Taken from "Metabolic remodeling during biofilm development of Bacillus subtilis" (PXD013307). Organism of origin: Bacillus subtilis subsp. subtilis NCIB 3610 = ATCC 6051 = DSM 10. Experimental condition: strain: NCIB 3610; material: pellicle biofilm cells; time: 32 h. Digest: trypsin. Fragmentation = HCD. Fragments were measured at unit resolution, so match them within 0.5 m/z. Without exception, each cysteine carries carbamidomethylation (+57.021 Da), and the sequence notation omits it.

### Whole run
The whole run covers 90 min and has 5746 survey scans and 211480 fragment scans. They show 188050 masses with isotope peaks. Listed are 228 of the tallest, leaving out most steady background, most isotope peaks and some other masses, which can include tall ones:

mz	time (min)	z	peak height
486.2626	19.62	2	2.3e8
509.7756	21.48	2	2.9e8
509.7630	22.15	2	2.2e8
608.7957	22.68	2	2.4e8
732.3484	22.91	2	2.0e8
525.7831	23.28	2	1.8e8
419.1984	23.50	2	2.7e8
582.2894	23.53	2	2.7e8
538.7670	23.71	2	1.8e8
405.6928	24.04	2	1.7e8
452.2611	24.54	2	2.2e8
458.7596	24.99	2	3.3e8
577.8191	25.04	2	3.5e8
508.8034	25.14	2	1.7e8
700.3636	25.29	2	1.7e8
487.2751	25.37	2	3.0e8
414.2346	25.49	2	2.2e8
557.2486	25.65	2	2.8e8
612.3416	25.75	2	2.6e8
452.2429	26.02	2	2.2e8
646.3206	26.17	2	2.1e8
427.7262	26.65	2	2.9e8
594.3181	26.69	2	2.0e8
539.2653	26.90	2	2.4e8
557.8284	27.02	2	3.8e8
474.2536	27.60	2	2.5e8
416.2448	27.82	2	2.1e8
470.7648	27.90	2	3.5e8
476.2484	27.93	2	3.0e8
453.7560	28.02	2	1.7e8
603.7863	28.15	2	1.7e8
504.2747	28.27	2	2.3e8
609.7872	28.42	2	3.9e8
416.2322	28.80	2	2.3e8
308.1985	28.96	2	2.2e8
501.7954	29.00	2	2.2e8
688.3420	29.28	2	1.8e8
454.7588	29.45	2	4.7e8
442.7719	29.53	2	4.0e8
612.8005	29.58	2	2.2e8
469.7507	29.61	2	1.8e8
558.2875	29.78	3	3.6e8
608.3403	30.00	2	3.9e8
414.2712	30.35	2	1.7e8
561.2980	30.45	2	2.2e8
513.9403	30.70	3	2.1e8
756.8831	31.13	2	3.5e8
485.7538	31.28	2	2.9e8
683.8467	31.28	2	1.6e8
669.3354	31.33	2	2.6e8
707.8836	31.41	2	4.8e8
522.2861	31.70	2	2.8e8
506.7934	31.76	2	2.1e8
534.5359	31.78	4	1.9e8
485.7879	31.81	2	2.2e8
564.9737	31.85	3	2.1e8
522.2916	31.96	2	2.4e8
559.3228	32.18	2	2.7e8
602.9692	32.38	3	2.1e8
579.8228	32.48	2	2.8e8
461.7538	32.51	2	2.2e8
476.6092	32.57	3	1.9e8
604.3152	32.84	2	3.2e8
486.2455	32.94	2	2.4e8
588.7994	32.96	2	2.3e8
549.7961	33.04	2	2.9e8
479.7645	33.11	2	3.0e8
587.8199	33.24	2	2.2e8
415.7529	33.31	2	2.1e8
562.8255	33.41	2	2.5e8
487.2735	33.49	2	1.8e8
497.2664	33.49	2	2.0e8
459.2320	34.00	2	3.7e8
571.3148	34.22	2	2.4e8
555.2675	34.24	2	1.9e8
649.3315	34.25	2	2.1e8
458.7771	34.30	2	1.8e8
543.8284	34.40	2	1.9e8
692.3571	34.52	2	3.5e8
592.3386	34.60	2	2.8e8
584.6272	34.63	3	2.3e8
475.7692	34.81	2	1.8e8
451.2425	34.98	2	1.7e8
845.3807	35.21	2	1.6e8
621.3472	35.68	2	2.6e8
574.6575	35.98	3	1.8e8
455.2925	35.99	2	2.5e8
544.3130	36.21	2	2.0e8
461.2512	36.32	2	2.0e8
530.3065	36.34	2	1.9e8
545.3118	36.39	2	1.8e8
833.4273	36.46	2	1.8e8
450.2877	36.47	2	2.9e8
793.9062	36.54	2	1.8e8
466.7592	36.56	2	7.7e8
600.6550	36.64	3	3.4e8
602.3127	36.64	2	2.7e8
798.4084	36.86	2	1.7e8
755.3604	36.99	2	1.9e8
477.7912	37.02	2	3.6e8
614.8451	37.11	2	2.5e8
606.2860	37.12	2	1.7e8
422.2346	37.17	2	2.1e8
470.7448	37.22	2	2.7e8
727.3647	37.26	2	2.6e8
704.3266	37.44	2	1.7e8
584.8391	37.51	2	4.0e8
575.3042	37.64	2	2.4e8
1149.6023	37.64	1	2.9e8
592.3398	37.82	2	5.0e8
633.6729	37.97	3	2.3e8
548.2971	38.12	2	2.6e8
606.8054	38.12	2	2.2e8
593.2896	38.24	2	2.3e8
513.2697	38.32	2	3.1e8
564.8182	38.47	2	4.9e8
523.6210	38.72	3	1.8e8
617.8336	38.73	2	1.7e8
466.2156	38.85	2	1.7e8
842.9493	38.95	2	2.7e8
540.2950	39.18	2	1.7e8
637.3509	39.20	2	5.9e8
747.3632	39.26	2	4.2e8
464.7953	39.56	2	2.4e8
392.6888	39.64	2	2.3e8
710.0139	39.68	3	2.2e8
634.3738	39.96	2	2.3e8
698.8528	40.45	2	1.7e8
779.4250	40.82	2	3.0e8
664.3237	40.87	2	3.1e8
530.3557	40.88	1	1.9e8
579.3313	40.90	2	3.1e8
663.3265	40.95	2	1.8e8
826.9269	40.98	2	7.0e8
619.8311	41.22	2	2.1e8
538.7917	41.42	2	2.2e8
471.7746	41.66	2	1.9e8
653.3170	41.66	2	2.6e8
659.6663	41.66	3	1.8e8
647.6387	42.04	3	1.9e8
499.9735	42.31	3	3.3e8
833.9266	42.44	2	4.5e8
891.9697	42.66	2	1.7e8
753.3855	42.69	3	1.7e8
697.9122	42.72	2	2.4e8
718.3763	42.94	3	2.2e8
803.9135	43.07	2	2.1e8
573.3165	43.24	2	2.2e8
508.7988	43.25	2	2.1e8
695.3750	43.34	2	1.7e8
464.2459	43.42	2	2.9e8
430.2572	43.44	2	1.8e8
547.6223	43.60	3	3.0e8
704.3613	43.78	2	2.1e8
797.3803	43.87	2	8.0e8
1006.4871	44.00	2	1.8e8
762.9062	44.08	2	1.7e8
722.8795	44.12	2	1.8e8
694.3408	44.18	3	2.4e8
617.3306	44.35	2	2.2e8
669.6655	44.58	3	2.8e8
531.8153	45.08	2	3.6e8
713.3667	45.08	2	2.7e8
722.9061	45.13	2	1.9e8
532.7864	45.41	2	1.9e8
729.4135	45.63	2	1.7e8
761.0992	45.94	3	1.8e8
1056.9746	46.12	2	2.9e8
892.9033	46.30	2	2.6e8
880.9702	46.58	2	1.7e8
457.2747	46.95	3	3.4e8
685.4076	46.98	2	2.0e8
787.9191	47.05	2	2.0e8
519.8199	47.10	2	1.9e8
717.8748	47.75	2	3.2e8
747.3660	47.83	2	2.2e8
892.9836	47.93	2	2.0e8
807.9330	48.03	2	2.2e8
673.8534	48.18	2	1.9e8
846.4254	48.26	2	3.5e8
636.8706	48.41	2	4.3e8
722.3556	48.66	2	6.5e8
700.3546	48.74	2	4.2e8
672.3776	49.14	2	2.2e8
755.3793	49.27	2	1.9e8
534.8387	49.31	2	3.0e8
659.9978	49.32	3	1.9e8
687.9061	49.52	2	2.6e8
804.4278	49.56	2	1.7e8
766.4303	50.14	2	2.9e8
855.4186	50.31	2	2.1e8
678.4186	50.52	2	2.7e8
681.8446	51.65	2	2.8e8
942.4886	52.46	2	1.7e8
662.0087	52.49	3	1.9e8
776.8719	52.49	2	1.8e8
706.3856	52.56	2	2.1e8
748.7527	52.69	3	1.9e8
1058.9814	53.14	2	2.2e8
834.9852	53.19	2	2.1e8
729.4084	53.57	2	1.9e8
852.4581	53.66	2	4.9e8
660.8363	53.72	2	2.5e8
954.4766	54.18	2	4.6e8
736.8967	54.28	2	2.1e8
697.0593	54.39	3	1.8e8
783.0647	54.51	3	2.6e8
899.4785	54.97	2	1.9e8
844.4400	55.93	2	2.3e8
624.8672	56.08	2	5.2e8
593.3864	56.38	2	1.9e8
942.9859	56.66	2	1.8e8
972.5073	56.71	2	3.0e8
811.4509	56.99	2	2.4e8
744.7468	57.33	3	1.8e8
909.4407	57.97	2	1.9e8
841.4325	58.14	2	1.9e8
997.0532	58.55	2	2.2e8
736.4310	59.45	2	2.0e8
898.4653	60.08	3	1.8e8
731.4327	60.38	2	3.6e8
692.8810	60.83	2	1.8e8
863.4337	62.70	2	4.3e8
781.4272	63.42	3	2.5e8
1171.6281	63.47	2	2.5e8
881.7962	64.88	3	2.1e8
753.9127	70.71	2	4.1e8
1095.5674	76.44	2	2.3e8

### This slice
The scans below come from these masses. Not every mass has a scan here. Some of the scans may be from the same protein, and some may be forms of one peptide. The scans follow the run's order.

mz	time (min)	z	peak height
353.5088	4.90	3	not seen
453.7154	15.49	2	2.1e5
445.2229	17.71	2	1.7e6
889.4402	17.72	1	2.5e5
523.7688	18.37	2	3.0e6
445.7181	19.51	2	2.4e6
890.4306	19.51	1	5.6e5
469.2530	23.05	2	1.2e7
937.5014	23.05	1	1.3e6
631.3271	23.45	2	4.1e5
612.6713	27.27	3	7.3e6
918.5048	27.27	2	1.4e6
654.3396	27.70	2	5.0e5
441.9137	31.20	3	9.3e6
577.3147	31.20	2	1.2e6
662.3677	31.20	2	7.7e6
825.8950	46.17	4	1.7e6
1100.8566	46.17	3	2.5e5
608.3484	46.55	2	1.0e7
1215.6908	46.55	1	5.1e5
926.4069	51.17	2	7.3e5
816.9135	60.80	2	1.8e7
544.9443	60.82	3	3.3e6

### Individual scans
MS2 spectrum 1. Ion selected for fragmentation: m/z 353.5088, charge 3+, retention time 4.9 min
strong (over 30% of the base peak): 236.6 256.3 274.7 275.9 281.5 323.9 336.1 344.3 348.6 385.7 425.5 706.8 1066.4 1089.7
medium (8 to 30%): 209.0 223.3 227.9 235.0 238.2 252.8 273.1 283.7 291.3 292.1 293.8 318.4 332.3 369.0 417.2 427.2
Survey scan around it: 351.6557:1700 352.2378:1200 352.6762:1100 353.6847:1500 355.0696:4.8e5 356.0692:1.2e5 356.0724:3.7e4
Shortlist: unidentified

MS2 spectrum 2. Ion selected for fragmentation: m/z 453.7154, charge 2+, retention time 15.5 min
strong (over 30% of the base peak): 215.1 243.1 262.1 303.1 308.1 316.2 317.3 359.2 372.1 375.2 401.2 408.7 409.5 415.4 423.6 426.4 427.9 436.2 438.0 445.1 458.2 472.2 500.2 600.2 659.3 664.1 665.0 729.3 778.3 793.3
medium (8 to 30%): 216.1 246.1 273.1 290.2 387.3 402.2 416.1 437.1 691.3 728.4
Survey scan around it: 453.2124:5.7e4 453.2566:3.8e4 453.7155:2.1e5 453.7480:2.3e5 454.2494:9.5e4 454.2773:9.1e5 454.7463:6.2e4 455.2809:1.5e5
Shortlist: {"IEGTM(+15.99)PDK": "fairly confident, 95%"}
Assigned peaks:
- y2, 262.1
- a2, 215.1
- y7, 793.3
- y3, 359.2
- b2, 243.1
- b4, 401.2

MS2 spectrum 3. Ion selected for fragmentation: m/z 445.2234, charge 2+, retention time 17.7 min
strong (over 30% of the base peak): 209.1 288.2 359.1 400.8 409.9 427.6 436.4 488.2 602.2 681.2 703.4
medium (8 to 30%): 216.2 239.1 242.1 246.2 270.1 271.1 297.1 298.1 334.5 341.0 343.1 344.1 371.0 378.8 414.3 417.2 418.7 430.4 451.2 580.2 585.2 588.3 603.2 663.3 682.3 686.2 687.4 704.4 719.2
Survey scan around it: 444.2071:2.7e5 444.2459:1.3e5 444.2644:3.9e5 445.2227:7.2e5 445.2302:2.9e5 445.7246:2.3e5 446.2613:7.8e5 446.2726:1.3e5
Shortlist: {"DATNEAIR": "confident, 99%"}
Assigned peaks:
- y6, 703.4
- parent-H2O^2, 436.4
- y5 or b6, 602.2
- y3, 359.1
- y4, 488.2
- y2 or b3, 288.2
- y6 M+1, 704.4
- b6-NH3 or y5-NH3, 585.2
- b3-H2O or y2-H2O, 270.1

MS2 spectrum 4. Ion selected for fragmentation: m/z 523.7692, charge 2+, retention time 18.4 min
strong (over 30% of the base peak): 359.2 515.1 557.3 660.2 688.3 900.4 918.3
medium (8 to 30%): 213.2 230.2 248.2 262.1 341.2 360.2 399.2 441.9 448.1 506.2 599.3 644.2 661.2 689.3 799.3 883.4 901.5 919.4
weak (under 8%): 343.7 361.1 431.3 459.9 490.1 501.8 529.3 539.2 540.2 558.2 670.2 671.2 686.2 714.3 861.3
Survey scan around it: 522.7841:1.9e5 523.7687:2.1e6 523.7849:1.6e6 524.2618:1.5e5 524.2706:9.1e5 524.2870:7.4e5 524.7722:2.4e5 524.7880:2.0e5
Shortlist: {"RIEGTMPDK": "confident, 99%"}
Assigned peaks:
- b6, 688.3
- parent-H2O^2, 515.1
- y3, 359.2
- b8, 900.4
- b5, 557.3
- b6 M+1, 689.3
- b8 M+1, 901.5
- y2, 262.1
- y3-H2O, 341.2
- y3 M+1, 360.2
- b3, 399.2
- b8-NH3, 883.4
- b6-NH3, 671.2
- b5-NH3, 540.2
- b5-H2O, 539.2
- b5 M+1, 558.2
- b6-H2O, 670.2
- a5, 529.3
- y4, 490.1

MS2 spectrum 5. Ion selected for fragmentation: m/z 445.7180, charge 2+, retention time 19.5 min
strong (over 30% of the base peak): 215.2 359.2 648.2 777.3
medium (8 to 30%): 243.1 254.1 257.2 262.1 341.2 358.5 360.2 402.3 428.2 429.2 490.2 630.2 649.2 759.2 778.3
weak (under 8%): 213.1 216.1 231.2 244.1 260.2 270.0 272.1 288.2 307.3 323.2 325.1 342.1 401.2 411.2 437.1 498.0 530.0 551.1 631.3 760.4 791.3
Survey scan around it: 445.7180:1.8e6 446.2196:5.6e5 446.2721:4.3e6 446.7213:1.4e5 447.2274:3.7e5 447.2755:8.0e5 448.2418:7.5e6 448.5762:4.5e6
Compared with scan 2, this peptide measures about 15.99 Da lighter. The peaks in common include that scan's b2, b4, y2 and y3. Moved by the same mass: that scan's y7 to 777.3.
Shortlist: {"IEGTMPDK": "confident, 99%"}
Assigned peaks:
- y3, 359.2
- y6, 648.2
- y7, 777.3
- a2, 215.2
- b2, 243.1
- y7-H2O, 759.2
- y6 M+1, 649.2
- y7 M+1, 778.3
- y3-H2O, 341.2
- y4, 490.2
- y3 M+1, 360.2
- y2, 262.1
- y6-H2O, 630.2
- a3, 272.1
- b4, 401.2

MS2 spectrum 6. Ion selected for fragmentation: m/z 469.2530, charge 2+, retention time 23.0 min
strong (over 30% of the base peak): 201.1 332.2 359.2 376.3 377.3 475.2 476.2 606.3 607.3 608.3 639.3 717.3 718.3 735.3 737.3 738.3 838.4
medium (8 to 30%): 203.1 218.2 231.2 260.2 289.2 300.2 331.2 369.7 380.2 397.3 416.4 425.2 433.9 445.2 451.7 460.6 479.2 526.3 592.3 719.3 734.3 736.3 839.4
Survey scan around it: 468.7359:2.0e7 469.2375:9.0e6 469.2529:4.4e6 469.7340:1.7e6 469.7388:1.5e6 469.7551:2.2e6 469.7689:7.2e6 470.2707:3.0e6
Shortlist: {"VTEYLGGAK": "confident, 99%"}
Assigned peaks:
- y7, 737.3
- y6, 608.3
- y8, 838.4
- b2, 201.1
- y4, 332.2
- b5, 606.3
- b4-H2O, 475.2
- y5, 445.2
- y2, 218.2
- y8 M+1, 839.4

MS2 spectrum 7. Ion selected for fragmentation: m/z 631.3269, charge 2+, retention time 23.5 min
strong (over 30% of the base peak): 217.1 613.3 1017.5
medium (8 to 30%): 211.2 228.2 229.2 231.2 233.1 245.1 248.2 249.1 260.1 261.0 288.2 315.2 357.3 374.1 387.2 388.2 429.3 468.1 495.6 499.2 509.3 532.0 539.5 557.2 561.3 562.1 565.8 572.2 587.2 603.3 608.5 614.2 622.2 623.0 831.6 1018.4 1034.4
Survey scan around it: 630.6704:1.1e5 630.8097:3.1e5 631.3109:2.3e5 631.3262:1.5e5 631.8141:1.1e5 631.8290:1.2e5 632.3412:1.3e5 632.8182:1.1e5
Shortlist: {"MIGEEAKDQLK": "confident, 98%"}
Assigned peaks:
- a2, 217.1
- b6-H2O, 613.3
- y9, 1017.5
- y10^2, 565.8
- y9^2, 509.3
- b6-H2O M+1, 614.2
- b2, 245.1
- y7, 831.6
- parent-H2O^2, 622.2
- y3, 388.2
- y2, 260.1
- y9 M+1, 1018.4

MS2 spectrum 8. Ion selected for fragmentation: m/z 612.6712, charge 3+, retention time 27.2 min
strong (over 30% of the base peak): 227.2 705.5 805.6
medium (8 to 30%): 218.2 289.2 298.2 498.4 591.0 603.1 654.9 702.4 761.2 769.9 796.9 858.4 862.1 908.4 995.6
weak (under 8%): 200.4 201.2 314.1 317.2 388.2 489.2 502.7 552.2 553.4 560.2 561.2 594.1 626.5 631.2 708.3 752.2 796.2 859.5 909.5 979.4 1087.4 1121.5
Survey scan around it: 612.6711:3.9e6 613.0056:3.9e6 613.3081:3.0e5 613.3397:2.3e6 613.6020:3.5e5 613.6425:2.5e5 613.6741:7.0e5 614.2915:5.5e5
Shortlist: {"IIAETGAGQHGVAAATVAAK": "confident, 99%"}
Assigned peaks:
- y18^2, 805.6
- b2, 227.2
- y16^2, 705.5
- y3, 289.2
- y15^2, 654.9
- y2, 218.2
- y10, 858.4
- y11, 995.6
- y17^2, 769.9
- y11^2, 498.4
- y19^2, 862.1
- y8, 702.4
- b3, 298.2
- y13^2, 591.0
- y18-NH3^2 or y18-H2O^2, 796.9
- y14^2, 626.5
- y10 M+1, 859.5
- y2-NH3, 201.2
- y6, 560.2

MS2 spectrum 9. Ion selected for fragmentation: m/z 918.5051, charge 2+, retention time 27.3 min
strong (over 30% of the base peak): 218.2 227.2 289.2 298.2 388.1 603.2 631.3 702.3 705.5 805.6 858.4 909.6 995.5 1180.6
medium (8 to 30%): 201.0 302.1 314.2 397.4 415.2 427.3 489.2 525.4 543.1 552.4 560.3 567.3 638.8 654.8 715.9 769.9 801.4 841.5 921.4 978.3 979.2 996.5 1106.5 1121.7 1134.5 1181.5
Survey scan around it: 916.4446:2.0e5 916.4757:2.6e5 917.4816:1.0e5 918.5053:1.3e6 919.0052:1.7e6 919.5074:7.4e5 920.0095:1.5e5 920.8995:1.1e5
Same neutral mass as scan 8, at another charge and at about the same time. Shared peaks include scan 8's y6, y8, y10, y11, y15^2, y16^2, y17^2 and y18^2.
Shortlist: {"IIAETGAGQHGVAAATVAAK": "confident, 99%"}
Assigned peaks:
- y18^2, 805.6
- y3, 289.2
- b2, 227.2
- y2, 218.2
- y10, 858.4
- y11, 995.5
- y16^2, 705.5
- b3, 298.2
- y8, 702.3
- y4, 388.1
- parent-H2O^2, 909.6
- y13, 1180.6
- b13^2, 603.2
- y7, 631.3
- y15^2, 654.8
- y17^2, 769.9
- b14^2, 638.8
- b4, 427.3
- b12, 1134.5
- y5, 489.2
- y13 M+1, 1181.5
- y6, 560.3
- b10, 978.3
- y9, 801.4
- b6-H2O, 567.3
- y12-NH3 or a12, 1106.5
- y11 M+1, 996.5
- y2-NH3, 201.0
- b9 or y10-NH3, 841.5

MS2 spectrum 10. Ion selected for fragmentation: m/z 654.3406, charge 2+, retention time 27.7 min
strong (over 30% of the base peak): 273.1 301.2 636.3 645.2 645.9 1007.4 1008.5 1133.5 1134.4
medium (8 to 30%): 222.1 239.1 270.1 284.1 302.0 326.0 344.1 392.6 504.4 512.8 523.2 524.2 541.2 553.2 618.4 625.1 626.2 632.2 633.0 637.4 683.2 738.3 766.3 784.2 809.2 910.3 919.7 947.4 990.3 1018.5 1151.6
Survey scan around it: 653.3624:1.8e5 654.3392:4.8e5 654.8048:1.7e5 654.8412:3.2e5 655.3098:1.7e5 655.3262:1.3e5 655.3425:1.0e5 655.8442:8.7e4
Shortlist: {"SGRPTALTYADR": "confident, 99%"}
Assigned peaks:
- y9, 1007.4
- b3, 301.2
- b11, 1133.5
- y9 M+1, 1008.5
- a3, 273.1
- b11 M+1, 1134.4
- parent-H2O^2, 645.2
- y9^2, 504.4
- y5, 625.1
- b3-NH3, 284.1
- y6, 738.3
- b8, 784.2
- y8, 910.3
- b8^2, 392.6
- b6-NH3, 553.2
- y9-NH3 or a10, 990.3
- y7, 809.2
- b9, 947.4
- b10, 1018.5
- b7, 683.2
- b8-H2O, 766.3

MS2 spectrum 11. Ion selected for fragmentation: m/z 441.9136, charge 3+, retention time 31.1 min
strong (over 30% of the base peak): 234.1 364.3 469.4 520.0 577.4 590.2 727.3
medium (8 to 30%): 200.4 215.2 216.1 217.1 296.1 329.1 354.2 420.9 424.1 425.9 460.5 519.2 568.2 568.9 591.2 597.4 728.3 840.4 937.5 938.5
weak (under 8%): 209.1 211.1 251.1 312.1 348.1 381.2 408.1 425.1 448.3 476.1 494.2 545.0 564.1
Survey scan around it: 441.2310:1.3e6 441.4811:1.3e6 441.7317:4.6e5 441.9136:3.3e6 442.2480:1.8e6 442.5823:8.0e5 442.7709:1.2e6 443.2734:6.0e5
Shortlist: {"GIDTPLHAATISK": "confident, 99%"}
Assigned peaks:
- y9^2, 469.4
- y7^2, 364.3
- y7, 727.3
- y11^2, 577.4
- y2, 234.1
- y10^2, 520.0
- y6, 590.2
- y3-H2O, 329.1
- y11-H2O^2, 568.2
- y9, 937.5
- y6 M+1, 591.2
- y6^2, 296.1
- y8^2, 420.9
- y7 M+1, 728.3
- y5, 519.2
- y8, 840.4
- y9 M+1, 938.5
- y4, 448.3

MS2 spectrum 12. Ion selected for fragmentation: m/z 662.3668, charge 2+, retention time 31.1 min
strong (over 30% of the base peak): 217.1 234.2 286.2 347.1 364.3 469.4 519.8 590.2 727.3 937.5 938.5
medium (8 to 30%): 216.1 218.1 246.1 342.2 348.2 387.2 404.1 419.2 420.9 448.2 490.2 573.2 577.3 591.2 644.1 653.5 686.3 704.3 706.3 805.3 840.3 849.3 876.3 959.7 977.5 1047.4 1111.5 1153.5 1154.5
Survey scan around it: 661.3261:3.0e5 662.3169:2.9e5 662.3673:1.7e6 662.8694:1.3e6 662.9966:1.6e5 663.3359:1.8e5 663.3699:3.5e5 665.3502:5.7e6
The same neutral mass as scan 11, in a different charge state and at about the same time. Recurring here: that scan's y7, y7^2, y8, y8^2, y9, y9^2, y10^2 and y11^2.
Shortlist: {"GIDTPLHAATISK": "confident, 99%"}
Assigned peaks:
- y9, 937.5
- y2, 234.2
- y10^2, 519.8
- y9^2, 469.4
- b3, 286.2
- y7, 727.3
- y3, 347.1
- y6, 590.2
- y2-NH3, 217.1
- y7^2, 364.3
- y9 M+1, 938.5
- b4, 387.2
- y11, 1153.5
- parent-H2O^2, 653.5
- y8^2, 420.9
- y6-NH3, 573.2
- y8, 840.3
- y2-H2O, 216.1
- y11 M+1, 1154.5
- b10, 977.5
- y4, 448.2
- a7, 706.3
- y11^2, 577.3
- b9, 876.3
- b8, 805.3

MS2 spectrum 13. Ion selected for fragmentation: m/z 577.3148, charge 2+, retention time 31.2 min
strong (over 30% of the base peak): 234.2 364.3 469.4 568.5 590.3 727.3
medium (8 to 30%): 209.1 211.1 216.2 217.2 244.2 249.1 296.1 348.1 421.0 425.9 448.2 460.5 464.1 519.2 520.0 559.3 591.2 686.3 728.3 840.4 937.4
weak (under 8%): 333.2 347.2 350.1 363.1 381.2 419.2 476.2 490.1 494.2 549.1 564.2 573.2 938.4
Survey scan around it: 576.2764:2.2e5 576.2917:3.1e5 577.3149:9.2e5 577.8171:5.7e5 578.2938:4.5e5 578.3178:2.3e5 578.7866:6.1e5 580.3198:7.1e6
Against scan 11, this peptide measures about 170.10 Da lighter. The two peak together, so the shorter may have broken off the longer in the ion source. Recurring here: that scan's y6, y7, y7^2, y8, y8^2, y9, y9^2 and y10^2.
Shortlist: {"DTPLHAATISK": "confident, 99%"}
Assigned peaks:
- y9^2, 469.4
- y7^2, 364.3
- y7, 727.3
- y2, 234.2
- y6, 590.3
- parent-H2O^2, 568.5
- y9, 937.4
- y10^2, 520.0
- b3-H2O or y6^2, 296.1
- y5, 519.2
- y7 M+1, 728.3
- b2 or y2-NH3, 217.2
- y8^2, 421.0
- y6 M+1, 591.2
- y8, 840.4
- y4, 448.2
- y9 M+1, 938.4
- b5, 564.2
- y6-NH3, 573.2
- y3, 347.2

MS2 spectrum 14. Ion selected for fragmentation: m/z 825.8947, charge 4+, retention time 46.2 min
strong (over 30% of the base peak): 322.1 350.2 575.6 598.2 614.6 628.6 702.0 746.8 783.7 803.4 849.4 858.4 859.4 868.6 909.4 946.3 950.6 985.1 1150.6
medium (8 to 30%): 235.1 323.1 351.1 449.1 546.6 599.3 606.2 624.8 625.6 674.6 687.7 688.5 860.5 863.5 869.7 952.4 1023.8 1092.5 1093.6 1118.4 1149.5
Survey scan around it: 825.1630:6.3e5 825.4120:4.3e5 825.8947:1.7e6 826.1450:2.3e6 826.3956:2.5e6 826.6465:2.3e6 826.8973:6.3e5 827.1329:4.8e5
Shortlist: {"YWVQHCEDHFYMIGSVVGPHPYPQVVR": "confident, 99%"}
Assigned peaks:
- y7, 858.4
- b2, 350.2
- y14^2, 746.8
- y15^2, 803.4
- a2, 322.1
- b10^2, 702.0
- y5, 598.2
- y16^2, 868.6
- y10, 1149.5
- b2 M+1, 351.1
- y9, 1092.5
- y12^2, 674.6
- y9 M+1, 1093.6
- y5 M+1, 599.3
- y11^2, 624.8
- y18^2, 1023.8
- b8, 1118.4
- b3, 449.1

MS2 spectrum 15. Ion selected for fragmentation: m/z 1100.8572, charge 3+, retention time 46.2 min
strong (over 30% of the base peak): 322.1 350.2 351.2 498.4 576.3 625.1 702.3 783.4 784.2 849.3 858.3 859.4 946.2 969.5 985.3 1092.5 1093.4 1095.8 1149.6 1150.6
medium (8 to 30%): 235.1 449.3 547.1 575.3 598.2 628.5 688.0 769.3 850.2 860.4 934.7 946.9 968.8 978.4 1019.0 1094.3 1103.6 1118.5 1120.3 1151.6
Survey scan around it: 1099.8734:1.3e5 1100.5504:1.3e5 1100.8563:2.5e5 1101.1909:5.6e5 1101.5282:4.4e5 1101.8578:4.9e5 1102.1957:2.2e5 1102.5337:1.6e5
Same neutral mass as scan 14, in a different charge state and at about the same time. The peaks in common include that scan's b2, b3, b8, y5, y7, y9 and y10.
Shortlist: {"YWVQHCEDHFYMIGSVVGPHPYPQVVR": "confident, 99%"}
Assigned peaks:
- y7, 858.3
- b7-H2O, 985.3
- b2, 350.2
- y10, 1149.6
- b12^2, 849.3
- b11^2, 783.4
- a2, 322.1
- y9, 1092.5
- y9^2, 547.1
- b9^2, 628.5
- b15-NH3^2 or b15-H2O^2, 968.8
- y10^2, 575.3
- y5, 598.2
- b8, 1118.5
- b3, 449.3
- b19^3, 769.3

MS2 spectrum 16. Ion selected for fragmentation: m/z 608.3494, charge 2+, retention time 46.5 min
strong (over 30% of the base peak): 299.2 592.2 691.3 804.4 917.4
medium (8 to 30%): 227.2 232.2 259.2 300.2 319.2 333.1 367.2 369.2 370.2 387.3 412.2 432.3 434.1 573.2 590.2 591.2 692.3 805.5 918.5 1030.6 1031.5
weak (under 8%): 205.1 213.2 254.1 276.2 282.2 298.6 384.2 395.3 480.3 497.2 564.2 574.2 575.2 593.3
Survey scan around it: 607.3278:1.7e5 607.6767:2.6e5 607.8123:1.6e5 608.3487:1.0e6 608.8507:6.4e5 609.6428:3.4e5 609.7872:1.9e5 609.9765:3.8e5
Shortlist: {"GQLILVCLSGR": "confident, 99%"}
Assigned peaks:
- y7, 804.4
- b3, 299.2
- y6, 691.3
- y8, 917.4
- y5, 592.2
- y9, 1030.6
- y7 M+1, 805.5
- y8 M+1, 918.5
- b4, 412.2
- y6 M+1, 692.3
- y9 M+1, 1031.5
- y3, 319.2
- y4, 432.3
- y2, 232.2
- a4, 384.2
- y5 M+1, 593.3
- b3-NH3, 282.2
- b4-NH3, 395.3

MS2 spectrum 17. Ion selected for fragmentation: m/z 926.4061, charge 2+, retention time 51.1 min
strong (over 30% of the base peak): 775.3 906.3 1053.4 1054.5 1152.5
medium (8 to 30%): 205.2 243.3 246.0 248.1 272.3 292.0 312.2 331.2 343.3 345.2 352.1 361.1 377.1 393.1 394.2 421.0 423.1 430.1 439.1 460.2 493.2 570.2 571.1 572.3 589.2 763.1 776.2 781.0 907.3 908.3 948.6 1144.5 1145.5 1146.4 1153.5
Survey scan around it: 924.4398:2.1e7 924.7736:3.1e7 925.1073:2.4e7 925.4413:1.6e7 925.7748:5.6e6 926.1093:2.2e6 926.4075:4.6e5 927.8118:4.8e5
Shortlist: {"FGFSCTVFMGEEDVAR": "confident, 99%"}
Assigned peaks:
- y9, 1053.4
- y7, 775.3
- y8, 906.3
- y9 M+1, 1054.5
- y10, 1152.5
- y3, 345.2
- y10 M+1, 1153.5
- b3, 352.1
- b4, 439.1
- y5, 589.2
- y8 M+1, 907.3
- y4, 460.2
- y7 M+1, 776.2
- y2, 246.0

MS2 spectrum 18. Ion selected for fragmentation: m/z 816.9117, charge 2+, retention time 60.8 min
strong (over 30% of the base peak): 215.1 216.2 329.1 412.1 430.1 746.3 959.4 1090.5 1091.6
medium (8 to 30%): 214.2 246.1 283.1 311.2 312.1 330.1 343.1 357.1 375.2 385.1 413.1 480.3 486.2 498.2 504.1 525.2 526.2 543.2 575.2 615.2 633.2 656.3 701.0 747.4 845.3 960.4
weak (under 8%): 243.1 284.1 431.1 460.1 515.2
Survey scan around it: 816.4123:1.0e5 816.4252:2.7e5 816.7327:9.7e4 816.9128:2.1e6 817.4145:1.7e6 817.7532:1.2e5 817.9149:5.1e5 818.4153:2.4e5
Shortlist: {"DVNTLMNVLEEEVK": "confident, 99%"}
Assigned peaks:
- y9, 1090.5
- b4-H2O, 412.1
- y8, 959.4
- b4, 430.1
- y6, 746.3
- b2, 215.1
- y9 M+1, 1091.6
- b3, 329.1
- y4, 504.1
- y5, 633.2
- y7, 845.3
- b5-H2O, 525.2
- y2, 246.1
- b3-H2O, 311.2
- y8 M+1, 960.4
- y12-H2O^2, 701.0
- b5, 543.2
- y6 M+1, 747.4
- y3, 375.2
- y3-H2O, 357.1
- y8^2, 480.3
- b6-H2O, 656.3
- y4-H2O, 486.2
- y5-H2O, 615.2
- b4 M+1, 431.1
- a5, 515.2

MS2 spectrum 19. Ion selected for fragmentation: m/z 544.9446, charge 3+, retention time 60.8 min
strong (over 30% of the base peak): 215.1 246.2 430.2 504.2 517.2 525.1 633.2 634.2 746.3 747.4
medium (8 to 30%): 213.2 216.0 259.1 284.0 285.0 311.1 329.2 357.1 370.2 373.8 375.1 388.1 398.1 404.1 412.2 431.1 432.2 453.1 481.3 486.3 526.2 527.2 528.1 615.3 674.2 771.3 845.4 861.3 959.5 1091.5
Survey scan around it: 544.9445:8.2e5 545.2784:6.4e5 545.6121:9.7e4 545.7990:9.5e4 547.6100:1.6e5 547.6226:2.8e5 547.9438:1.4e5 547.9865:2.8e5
Same neutral mass as scan 18, in a different charge state and at about the same time. Recurring here: scan 18's b4, y2, y3, y4, y5, y6, y7 and y8.
Shortlist: {"DVNTLMNVLEEEVK": "confident, 99%"}
Assigned peaks:
- y5, 633.2
- y6, 746.3
- y6 M+1, 747.4
- b2, 215.1
- y2, 246.2
- y5 M+1, 634.2
- b5-H2O, 525.1
- b4, 430.2
- y4, 504.2
- y7, 845.4
- y5-H2O, 615.3
- y8, 959.5
- y3, 375.1
- b3-H2O, 311.1
- y4-H2O, 486.3
- y6^2, 373.8
- y3-H2O, 357.1
- b7-NH3, 771.3
- b6, 674.2

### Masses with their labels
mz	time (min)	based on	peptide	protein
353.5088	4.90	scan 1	unknown	-
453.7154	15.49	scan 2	IEGTM(+15.99)PDK	trpB
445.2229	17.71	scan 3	DATNEAIR	trpB
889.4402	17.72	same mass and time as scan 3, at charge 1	DATNEAIR	trpB
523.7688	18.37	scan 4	RIEGTMPDK	trpB
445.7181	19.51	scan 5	IEGTMPDK	trpB
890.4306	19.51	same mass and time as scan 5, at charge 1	IEGTMPDK	trpB
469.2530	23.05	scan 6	VTEYLGGAK	trpB
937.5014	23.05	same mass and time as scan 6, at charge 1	VTEYLGGAK	trpB
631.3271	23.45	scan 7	MIGEEAKDQLK	trpB
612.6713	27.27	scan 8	IIAETGAGQHGVAAATVAAK	trpB
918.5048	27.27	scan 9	IIAETGAGQHGVAAATVAAK	trpB
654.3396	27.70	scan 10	SGRPTALTYADR	trpB
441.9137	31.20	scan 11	GIDTPLHAATISK	trpB
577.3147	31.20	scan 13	DTPLHAATISK	trpB
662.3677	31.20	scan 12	GIDTPLHAATISK	trpB
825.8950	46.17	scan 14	YWVQHCEDHFYMIGSVVGPHPYPQVVR	trpB
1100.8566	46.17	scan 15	YWVQHCEDHFYMIGSVVGPHPYPQVVR	trpB
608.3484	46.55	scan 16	GQLILVCLSGR	trpB
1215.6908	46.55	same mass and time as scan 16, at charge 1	GQLILVCLSGR	trpB
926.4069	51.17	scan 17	FGFSCTVFMGEEDVAR	trpB
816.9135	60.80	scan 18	DVNTLMNVLEEEVK	trpB
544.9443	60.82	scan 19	DVNTLMNVLEEEVK	trpB

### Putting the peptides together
- Scans 2, 3, 4, 5, 6, 7, 8, 9, 10, 11, 12, 13, 14, 15, 16, 17, 18 and 19: 13 peptides of Tryptophan synthase beta chain (trpB, P07600). These scans cover residues 55-75, 109-144, 171-205, 210-229, 263-275, 370-380 and 384-397 of its 400 residues.